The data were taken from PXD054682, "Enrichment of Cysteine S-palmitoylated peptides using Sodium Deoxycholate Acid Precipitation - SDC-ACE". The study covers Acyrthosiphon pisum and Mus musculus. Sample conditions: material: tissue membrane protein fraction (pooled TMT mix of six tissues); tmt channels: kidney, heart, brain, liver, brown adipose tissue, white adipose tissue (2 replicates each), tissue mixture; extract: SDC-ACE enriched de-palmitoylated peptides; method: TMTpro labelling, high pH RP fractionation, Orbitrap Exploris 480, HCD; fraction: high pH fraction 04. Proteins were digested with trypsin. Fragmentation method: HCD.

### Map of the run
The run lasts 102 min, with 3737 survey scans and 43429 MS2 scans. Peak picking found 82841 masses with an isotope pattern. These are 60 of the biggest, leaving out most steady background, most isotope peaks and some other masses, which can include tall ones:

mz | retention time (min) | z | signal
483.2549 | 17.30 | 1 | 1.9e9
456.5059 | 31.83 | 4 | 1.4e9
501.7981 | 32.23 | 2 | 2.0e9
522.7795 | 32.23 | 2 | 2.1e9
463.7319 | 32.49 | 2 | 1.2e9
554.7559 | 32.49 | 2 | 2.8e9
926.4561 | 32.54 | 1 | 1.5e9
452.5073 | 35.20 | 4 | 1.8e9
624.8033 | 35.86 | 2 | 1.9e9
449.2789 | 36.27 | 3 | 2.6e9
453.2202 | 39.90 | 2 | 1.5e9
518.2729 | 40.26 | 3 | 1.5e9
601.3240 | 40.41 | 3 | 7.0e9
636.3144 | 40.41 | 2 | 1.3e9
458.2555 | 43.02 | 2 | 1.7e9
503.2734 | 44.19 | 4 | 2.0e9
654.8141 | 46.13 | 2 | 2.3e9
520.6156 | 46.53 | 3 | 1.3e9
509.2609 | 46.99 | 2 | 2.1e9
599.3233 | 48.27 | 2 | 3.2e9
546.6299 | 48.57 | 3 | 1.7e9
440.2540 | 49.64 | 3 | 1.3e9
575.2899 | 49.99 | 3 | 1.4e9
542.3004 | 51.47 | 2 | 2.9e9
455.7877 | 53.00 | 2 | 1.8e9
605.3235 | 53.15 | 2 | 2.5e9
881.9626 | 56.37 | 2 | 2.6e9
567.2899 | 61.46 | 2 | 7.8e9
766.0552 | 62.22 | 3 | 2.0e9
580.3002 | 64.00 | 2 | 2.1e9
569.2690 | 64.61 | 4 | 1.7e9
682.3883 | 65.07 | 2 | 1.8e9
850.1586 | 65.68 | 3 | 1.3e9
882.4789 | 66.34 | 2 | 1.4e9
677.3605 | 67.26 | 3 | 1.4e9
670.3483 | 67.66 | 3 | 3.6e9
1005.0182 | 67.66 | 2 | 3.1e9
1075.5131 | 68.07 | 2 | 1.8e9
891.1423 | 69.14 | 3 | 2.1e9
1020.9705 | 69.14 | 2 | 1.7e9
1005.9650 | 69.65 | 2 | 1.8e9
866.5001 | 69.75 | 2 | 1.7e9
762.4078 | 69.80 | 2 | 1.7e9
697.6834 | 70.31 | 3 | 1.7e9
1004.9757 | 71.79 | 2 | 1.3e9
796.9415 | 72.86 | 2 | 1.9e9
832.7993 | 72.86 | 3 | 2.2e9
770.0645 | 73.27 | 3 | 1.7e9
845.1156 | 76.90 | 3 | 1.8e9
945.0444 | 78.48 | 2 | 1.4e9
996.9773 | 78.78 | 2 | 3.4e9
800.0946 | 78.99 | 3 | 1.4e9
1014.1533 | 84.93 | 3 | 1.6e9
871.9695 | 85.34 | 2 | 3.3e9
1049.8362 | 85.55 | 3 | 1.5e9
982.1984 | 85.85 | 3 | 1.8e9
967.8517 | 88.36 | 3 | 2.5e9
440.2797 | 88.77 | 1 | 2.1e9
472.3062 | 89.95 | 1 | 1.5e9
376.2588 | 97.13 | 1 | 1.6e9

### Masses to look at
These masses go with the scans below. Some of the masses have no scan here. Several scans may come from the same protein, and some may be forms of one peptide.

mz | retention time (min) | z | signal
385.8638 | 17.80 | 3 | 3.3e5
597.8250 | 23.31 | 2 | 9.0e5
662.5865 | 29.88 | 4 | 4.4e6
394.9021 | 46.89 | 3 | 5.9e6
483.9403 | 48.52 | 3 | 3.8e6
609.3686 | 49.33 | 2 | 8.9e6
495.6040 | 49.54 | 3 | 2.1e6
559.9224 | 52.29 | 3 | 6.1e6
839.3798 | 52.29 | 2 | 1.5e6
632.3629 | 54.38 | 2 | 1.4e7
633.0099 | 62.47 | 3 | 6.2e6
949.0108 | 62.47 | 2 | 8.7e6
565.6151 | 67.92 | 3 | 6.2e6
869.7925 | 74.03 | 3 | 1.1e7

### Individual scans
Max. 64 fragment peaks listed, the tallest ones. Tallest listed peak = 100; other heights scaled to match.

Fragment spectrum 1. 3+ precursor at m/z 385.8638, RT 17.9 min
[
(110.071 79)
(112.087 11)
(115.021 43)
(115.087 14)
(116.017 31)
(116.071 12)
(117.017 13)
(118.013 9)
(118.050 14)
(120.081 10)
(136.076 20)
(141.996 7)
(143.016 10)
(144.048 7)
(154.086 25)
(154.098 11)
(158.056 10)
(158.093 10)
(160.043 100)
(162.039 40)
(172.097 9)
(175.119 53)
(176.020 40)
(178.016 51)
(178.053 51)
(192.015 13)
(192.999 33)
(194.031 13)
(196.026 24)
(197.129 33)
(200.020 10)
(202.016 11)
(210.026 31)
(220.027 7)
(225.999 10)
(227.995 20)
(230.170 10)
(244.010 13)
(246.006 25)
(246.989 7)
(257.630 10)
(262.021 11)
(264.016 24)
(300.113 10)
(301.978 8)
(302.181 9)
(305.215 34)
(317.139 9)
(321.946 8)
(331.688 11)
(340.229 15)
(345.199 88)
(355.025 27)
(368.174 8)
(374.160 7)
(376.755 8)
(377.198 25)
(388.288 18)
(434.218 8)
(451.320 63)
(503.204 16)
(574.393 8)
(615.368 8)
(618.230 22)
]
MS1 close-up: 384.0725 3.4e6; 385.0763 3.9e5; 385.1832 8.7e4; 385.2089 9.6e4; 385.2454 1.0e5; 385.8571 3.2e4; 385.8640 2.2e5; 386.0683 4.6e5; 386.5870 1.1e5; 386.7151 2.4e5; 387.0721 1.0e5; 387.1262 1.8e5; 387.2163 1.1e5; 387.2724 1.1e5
Peak assignments:
  112.087 Imm-R-NH3
  300.113 b2-NH3
  305.215 intact tag
  317.139 b2
  374.160 b3
  451.320 y1
  503.204 b4
  618.230 b5
Ranking:
1. C(cam)RGEDSK(tmtpro)	0.80
From: Phospholipid phosphatase 3 (Plpp3, Q99JY8), if the peptide is right

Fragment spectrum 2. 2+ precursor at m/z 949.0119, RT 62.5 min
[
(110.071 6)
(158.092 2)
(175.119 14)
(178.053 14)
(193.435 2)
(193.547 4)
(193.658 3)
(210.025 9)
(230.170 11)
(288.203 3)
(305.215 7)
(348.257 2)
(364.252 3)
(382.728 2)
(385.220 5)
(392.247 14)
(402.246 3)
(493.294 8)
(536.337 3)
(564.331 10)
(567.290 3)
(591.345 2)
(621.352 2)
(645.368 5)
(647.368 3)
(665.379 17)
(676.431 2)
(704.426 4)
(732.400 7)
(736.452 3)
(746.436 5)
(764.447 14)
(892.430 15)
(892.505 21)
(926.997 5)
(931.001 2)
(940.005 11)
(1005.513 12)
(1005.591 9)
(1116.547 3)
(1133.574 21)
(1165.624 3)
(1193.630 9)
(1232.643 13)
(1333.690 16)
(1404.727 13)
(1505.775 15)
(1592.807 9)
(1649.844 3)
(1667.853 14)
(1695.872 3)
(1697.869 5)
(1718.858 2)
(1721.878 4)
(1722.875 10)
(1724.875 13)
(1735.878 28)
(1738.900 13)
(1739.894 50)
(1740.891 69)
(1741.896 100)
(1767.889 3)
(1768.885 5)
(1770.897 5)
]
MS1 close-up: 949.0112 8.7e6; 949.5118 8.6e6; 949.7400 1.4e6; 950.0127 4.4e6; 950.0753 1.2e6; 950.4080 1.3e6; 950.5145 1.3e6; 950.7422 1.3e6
Peak assignments:
  158.092 y1-NH3
  175.119 y1
  288.203 y2
  305.215 intact tag
  364.252 a1
  385.220 y3-NH3
  392.247 b1
  402.246 y3
  493.294 b2
  536.337 a3
  564.331 b3
  567.290 y10++
  645.368 y6
  647.368 b4-H2O
  665.379 b4
  732.400 y7
  736.452 a5
  746.436 b5-H2O
  764.447 b5
  892.430 y8
  892.505 b6
  940.005 parent-H2O++
  1005.513 y9
  1005.591 b7
  1116.547 y10-NH3
  1133.574 y10
  1165.624 b8
  1232.643 y11
  1333.690 y12
  1404.727 y13
  1505.775 y14
Ranking:
1. (tmtpro)-STATVQIC(cam)SGSVNLR	0.99
From: Protein odr-4 homolog (Odr4, Q4PJX1)

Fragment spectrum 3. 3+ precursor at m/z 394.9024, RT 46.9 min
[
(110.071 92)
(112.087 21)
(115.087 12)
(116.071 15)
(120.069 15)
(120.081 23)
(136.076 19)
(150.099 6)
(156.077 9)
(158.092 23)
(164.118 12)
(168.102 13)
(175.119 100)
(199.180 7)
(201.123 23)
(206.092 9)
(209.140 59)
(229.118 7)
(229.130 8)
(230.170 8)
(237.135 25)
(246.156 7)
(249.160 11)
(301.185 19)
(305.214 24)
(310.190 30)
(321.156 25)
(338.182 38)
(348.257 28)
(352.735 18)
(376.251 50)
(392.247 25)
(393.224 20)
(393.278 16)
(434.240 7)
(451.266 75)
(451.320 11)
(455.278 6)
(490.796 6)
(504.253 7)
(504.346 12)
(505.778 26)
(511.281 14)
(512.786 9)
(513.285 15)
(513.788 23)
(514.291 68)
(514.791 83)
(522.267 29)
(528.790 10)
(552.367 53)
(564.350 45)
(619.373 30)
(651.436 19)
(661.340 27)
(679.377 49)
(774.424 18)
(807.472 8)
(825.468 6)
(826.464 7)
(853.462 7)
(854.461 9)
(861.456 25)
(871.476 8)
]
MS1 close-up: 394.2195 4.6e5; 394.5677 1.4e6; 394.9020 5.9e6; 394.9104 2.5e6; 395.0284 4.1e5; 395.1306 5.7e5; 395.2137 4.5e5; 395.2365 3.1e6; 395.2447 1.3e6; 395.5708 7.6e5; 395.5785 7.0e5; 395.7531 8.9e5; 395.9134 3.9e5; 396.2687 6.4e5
Peak assignments:
  112.087 Imm-R-NH3
  120.081 Imm-F
  158.092 y1-NH3
  175.119 y1
  229.130 y2-NH3
  246.156 y2
  305.214 intact tag
  392.247 b1
  393.224 y3
  504.253 y4-H2O
  522.267 y4
  661.340 y5-NH3
  774.424 y6-NH3
Ranking:
1. (tmtpro)-SIREFAR	0.90
From: Retinol dehydrogenase 13 (Rdh13, Q8CEE7)

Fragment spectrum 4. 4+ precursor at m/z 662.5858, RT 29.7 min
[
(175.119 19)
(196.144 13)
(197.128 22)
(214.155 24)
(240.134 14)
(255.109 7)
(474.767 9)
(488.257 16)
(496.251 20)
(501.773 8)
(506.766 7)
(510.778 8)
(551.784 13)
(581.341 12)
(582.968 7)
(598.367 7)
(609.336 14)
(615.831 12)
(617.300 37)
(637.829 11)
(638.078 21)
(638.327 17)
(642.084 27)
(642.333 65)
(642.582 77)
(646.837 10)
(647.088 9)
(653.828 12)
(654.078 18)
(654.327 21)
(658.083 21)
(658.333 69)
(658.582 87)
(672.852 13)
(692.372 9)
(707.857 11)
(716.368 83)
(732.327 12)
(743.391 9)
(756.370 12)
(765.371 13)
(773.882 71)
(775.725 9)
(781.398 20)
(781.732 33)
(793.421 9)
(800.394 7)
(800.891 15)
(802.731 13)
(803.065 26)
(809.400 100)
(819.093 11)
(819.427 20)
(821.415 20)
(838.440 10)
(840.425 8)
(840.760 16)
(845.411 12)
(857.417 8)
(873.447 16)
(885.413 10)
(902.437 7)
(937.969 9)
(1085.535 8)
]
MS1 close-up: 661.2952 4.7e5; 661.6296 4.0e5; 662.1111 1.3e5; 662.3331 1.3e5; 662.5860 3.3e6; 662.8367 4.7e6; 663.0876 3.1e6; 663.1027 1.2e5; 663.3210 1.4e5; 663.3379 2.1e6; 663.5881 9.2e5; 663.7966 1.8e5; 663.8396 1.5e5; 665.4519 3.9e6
Peak assignments:
  175.119 y1
  658.083 parent-NH3++++
  658.333 parent-NH3++++ isotope
  658.582 parent-NH3++++ 2nd isotope
  707.857 b10-NH3++
  716.368 b10++
  732.327 y6
  845.411 y7
Ranking:
1. (tmtpro)-VAM(ox)HNSDLSRLEQLGEENQR as its M+1 isotope	0.60
From: Disks large homolog 5 (Dlg5, E9Q9R9), if the peptide is right

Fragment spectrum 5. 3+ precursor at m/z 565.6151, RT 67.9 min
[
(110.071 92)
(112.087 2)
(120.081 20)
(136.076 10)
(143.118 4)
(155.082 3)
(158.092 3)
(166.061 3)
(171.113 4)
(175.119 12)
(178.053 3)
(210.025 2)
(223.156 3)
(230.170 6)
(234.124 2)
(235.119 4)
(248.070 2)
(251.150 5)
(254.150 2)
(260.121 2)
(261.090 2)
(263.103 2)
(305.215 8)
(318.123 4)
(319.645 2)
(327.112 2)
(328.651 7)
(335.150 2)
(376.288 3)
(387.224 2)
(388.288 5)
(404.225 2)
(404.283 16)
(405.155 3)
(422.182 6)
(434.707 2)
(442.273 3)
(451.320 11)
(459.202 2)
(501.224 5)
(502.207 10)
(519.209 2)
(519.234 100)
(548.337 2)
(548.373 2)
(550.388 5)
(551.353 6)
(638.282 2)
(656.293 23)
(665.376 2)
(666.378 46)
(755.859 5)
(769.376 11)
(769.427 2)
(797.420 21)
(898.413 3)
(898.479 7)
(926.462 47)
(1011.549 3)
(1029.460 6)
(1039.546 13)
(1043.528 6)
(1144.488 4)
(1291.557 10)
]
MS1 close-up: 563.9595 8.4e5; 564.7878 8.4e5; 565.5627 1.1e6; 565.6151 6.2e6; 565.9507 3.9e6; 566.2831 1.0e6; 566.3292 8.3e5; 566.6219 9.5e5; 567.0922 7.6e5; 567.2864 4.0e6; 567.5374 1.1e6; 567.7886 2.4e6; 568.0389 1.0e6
Peak assignments:
  110.071 Imm-H
  112.087 Imm-R-NH3
  120.081 Imm-F
  158.092 y1-NH3
  175.119 y1
  223.156 internal-LH-CO
  235.119 internal-HP
  248.070 internal-SC(cam)
  251.150 internal-LH
  260.121 y4++
  261.090 internal-ME
  263.103 internal-FD
  305.215 intact tag
  318.123 y2-NH3
  319.645 y5-H2O++
  328.651 y5++
  335.150 y2
  376.288 a1
  404.283 b1
  405.155 y3-NH3
  422.182 y3
  501.224 y4-H2O
  502.207 y4-NH3
  519.234 y4
  551.353 b2
  638.282 y5-H2O
  656.293 y5
  666.378 b3
  769.376 y6
  769.427 a4
  797.420 b4
  898.413 y7
  926.462 b5
  1011.549 a6
  1029.460 y8
  1039.546 b6
  1144.488 y9
  1291.557 y10
Ranking:
1. (tmtpro)-VFDMELHPSC(cam)R	0.99
From: Procollagen C-endopeptidase enhancer 1 (Pcolce, Q61398)

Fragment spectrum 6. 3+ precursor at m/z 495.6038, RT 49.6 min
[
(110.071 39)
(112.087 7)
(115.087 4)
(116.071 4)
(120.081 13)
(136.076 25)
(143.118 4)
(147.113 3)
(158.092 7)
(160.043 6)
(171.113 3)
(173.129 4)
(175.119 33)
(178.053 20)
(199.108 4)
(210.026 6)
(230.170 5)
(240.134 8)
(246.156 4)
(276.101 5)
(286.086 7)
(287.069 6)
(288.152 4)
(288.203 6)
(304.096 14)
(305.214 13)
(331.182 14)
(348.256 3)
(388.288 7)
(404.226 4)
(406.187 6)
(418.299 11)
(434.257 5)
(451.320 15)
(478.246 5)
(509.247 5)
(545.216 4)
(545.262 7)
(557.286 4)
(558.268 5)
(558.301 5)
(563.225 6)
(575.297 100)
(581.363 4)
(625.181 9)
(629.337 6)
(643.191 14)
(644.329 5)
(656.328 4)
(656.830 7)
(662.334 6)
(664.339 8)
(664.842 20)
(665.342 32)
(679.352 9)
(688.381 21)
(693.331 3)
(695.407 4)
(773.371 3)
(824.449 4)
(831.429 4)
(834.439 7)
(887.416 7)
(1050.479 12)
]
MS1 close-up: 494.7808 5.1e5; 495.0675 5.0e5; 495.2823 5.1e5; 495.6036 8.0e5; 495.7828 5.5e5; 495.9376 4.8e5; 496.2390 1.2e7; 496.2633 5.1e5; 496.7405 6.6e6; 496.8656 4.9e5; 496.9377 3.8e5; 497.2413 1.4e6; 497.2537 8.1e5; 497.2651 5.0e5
Peak assignments:
  112.087 Imm-R-NH3
  136.076 Imm-Y
  158.092 y1-NH3
  175.119 y1
  305.214 intact tag
  331.182 y5++
  406.187 y3
  418.299 b1
  545.262 y4-NH3
  581.363 b2
  644.329 y5-NH3
  695.407 b3
  773.371 y6-NH3
  824.449 b4
  887.416 y7-NH3
  1050.479 y8-NH3
Ranking:
1. (tmtpro)-LYNEVRAC(cam)R	0.90
From: Protein arginine N-methyltransferase 5 (Prmt5, Q8CIG8)

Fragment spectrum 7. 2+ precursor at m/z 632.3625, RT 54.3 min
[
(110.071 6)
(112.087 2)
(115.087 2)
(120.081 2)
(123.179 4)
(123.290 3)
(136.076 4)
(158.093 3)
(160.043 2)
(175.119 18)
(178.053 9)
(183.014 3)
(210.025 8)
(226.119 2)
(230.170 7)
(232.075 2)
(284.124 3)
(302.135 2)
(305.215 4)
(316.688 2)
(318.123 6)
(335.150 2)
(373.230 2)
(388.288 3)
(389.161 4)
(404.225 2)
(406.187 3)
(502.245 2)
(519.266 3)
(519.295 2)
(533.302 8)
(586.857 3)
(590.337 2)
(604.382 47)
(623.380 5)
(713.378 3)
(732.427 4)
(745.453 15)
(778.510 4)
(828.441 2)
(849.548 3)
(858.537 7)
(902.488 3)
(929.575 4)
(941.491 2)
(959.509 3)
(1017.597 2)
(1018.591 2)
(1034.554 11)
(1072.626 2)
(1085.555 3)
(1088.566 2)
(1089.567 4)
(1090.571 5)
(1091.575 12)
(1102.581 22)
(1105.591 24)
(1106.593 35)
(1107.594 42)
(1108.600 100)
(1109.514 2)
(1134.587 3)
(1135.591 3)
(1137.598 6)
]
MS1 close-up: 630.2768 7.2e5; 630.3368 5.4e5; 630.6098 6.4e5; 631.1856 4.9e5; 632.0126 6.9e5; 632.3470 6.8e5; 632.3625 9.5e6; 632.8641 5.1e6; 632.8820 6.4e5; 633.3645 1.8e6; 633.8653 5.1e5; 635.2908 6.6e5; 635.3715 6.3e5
Peak assignments:
  112.087 Imm-R-NH3
  158.093 y1-NH3
  175.119 y1
  305.215 intact tag
  318.123 y2-NH3
  335.150 y2
  389.161 y3-NH3
  406.187 y3
  502.245 y4-NH3
  519.266 y4
  533.302 b3
  745.453 b5
  828.441 y7-NH3
  858.537 b6
  902.488 y8
  929.575 b7
Ranking:
1. (tmtpro)-GGNVILAC(cam)R	0.99
From: Retinol dehydrogenase 13 (Rdh13, Q8CEE7)

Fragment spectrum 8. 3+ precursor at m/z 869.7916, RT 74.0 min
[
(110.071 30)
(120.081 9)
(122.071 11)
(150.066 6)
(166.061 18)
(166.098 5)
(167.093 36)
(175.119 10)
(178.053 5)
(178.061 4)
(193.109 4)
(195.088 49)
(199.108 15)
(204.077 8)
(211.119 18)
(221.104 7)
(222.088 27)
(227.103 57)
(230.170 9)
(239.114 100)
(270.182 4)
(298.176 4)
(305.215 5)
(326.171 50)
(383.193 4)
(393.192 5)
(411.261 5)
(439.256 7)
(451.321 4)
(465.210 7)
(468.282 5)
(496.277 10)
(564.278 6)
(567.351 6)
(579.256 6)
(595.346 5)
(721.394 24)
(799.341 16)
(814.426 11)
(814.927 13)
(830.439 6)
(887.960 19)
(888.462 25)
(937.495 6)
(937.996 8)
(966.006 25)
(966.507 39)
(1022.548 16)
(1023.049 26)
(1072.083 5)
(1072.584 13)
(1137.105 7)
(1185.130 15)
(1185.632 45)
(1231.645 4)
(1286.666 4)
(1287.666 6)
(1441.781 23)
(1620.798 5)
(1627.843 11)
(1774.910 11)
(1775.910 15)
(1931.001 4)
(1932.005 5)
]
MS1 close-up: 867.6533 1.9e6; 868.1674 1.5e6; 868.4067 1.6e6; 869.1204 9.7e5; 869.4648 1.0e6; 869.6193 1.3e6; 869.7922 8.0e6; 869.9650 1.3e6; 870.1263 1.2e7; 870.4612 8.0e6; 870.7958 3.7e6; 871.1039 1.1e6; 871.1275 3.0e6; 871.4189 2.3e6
Peak assignments: no ion series assigned
Ranking: unknown

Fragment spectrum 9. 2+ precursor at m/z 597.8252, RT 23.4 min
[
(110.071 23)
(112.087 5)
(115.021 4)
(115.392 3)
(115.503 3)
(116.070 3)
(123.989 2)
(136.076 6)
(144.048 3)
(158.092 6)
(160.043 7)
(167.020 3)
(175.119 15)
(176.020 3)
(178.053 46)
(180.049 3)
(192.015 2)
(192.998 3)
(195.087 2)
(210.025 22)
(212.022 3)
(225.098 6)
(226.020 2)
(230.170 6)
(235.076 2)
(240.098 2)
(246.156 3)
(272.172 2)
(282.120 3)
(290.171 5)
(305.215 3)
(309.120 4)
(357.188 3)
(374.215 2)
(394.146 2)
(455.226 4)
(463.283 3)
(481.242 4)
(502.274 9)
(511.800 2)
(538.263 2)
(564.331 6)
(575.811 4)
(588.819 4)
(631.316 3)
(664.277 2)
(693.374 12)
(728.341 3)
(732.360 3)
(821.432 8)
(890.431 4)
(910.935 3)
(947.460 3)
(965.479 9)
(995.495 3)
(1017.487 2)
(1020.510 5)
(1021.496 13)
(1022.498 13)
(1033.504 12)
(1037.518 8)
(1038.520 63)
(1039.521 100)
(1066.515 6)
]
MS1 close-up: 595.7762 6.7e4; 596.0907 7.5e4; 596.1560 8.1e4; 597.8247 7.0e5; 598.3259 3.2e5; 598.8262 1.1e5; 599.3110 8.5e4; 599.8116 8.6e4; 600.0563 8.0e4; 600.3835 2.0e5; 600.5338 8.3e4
Peak assignments:
  112.087 Imm-R-NH3
  158.092 y1-NH3
  175.119 y1
  246.156 y2
  305.215 intact tag
  357.188 y3-NH3
  374.215 y3
  463.283 b2
  502.274 y4
  564.331 b3
  588.819 parent-H2O++
  631.316 y5
  693.374 b4
  732.360 y6
  821.432 b5
Ranking:
1. (tmtpro)-SATEQQAR	0.99
From: Disks large homolog 5 (Dlg5, E9Q9R9)

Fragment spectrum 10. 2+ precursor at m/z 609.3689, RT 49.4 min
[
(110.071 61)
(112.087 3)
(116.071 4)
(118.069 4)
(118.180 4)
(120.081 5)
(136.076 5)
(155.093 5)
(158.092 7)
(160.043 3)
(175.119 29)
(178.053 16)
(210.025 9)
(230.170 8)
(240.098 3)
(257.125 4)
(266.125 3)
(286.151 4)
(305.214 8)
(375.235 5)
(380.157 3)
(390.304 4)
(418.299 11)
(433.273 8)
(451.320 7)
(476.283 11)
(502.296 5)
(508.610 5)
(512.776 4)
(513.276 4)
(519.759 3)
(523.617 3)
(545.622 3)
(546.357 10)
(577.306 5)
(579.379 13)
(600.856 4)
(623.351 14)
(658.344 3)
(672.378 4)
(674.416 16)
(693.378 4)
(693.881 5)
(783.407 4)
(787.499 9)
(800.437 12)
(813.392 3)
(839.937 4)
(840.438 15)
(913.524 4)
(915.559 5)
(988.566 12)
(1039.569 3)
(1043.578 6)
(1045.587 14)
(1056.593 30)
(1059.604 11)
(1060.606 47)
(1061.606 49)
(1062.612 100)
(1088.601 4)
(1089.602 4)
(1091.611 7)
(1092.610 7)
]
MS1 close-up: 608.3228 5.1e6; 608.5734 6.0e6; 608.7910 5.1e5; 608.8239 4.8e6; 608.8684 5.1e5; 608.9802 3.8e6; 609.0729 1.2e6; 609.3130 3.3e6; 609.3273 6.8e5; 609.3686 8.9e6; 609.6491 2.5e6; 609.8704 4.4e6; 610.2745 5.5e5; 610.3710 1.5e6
Peak assignments:
  112.087 Imm-R-NH3
  158.092 y1-NH3
  175.119 y1
  286.151 y2-NH3
  305.214 intact tag
  390.304 a1
  418.299 b1
  546.357 b2
  600.856 parent-NH3++
  672.378 y5
  674.416 b3
  783.407 y6-NH3
  787.499 b4
  800.437 y6
  915.559 b5
Ranking:
1. (tmtpro)-IQQLQQR	0.99
From: Ral guanine nucleotide dissociation stimulator-like 3 (Rgl3, Q3UYI5)

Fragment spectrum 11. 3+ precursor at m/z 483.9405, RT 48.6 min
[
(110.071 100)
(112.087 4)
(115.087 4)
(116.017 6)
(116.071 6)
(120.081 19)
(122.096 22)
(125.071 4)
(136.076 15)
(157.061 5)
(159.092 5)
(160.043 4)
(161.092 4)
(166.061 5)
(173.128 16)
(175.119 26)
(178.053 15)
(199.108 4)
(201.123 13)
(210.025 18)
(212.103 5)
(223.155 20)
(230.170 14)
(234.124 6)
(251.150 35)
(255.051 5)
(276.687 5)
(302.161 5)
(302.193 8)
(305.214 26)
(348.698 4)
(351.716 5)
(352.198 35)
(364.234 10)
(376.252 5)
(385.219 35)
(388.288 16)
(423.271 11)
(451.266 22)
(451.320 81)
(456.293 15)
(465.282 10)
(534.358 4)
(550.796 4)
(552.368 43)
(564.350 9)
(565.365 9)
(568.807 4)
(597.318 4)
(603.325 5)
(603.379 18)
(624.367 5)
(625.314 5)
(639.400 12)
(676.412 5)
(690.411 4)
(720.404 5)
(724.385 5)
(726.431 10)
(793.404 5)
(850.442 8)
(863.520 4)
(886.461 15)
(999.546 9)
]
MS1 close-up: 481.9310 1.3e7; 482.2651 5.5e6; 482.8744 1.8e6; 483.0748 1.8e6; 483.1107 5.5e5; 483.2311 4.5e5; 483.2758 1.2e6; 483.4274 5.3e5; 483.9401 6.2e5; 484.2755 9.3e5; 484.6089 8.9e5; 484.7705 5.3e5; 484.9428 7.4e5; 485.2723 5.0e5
Peak assignments:
  110.071 Imm-H
  173.128 a2
  201.123 b2
  223.155 internal-LH-CO
  251.150 internal-LH
  276.687 y2++
  305.214 intact tag
  352.198 internal-TLH
  364.234 internal-LHI
  423.271 a4
  451.266 b4
  451.320 y1
  465.282 internal-TLHI
  534.358 y2-H2O
  552.368 y2
  564.350 b5
  568.807 y7++
  639.400 y3
  724.385 b6
  726.431 y4
  793.404 b7-H2O
  886.461 y5
  999.546 y6
Ranking:
1. VTLHIC(cam)SSTK(tmtpro)	0.99
From: Protein odr-4 homolog (Odr4, Q4PJX1)

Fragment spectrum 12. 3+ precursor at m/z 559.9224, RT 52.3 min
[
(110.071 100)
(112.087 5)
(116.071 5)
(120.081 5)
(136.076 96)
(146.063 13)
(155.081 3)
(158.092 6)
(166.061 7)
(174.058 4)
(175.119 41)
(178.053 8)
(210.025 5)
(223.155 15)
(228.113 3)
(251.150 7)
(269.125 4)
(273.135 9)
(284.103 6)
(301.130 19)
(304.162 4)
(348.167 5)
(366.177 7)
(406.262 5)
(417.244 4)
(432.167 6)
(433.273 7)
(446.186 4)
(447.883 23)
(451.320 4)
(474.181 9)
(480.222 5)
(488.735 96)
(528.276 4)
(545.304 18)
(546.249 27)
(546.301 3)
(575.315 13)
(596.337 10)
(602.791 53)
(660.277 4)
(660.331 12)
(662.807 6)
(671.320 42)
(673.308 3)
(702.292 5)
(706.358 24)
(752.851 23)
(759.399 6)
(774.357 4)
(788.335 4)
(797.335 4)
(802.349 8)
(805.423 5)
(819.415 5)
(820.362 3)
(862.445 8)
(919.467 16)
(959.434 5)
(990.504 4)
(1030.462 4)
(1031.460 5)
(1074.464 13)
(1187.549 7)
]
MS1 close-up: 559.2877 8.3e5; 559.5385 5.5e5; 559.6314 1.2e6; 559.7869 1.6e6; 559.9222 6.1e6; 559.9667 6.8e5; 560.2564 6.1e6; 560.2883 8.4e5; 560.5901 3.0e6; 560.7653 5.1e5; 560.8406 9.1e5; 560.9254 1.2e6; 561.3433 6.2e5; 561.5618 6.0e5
Peak assignments:
  110.071 Imm-H
  112.087 Imm-R-NH3
  136.076 Imm-Y
  146.063 a1
  158.092 y1-NH3
  174.058 b1
  175.119 y1
  223.155 internal-HI-CO
  251.150 internal-HI
  273.135 internal-YH-CO
  301.130 internal-YH
  304.162 y2
  366.177 internal-HID
  417.244 y3
  432.167 internal-DC(cam)R
  446.186 a3
  447.883 y10+++
  474.181 b3
  480.222 y7-NH3++
  488.735 y7++
  528.276 y4-NH3
  545.304 y4
  546.249 y8++
  602.791 y9++
  660.331 y5
  662.807 y10-NH3++
  671.320 y10++
  702.292 b5
  752.851 y11++
  959.434 y7-NH3
  1074.464 y8-NH3
  1187.549 y9-NH3
Ranking:
1. (ac)-MYHIDC(cam)RDQLER	0.99
From: Proteasome adapter and scaffold protein ECM29 (Ecpas, Q6PDI5)

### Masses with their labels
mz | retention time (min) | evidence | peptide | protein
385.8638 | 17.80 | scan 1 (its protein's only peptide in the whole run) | C(cam)RGEDSK(tmtpro) (uncertain) | Plpp3, if the peptide is right (rests on one peptide)
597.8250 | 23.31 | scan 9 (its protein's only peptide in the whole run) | (tmtpro)-SATEQQAR | Dlg5 (rests on one peptide)
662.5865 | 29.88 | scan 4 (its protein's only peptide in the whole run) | (tmtpro)-VAM(ox)HNSDLSRLEQLGEENQR as its M+1 isotope (uncertain) | Dlg5, if the peptide is right (rests on one peptide)
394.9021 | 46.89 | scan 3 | (tmtpro)-SIREFAR | Rdh13
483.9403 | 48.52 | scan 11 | VTLHIC(cam)SSTK(tmtpro) | Odr4
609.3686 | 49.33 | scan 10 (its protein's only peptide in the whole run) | (tmtpro)-IQQLQQR | Rgl3 (rests on one peptide)
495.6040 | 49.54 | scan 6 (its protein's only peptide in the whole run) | (tmtpro)-LYNEVRAC(cam)R | Prmt5 (rests on one peptide)
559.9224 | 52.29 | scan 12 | (ac)-MYHIDC(cam)RDQLER | Ecpas
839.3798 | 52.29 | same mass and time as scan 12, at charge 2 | (ac)-MYHIDC(cam)RDQLER | Ecpas
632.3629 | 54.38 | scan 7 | (tmtpro)-GGNVILAC(cam)R | Rdh13
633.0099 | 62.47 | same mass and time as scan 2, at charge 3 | (tmtpro)-STATVQIC(cam)SGSVNLR | Odr4
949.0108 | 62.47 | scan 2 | (tmtpro)-STATVQIC(cam)SGSVNLR | Odr4
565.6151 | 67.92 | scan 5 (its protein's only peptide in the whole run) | (tmtpro)-VFDMELHPSC(cam)R | Pcolce (rests on one peptide)
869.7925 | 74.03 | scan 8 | unknown | -

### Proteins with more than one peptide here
- Scans 2 and 11: 2 peptides of Protein odr-4 homolog (Odr4, Q4PJX1). These scans cover residues 136-145 and 267-281 of its 447 residues.
- Scans 3 and 7: 2 peptides of Retinol dehydrogenase 13 (Rdh13, Q8CEE7). These scans cover residues 62-70 and 103-109 of its 334 residues.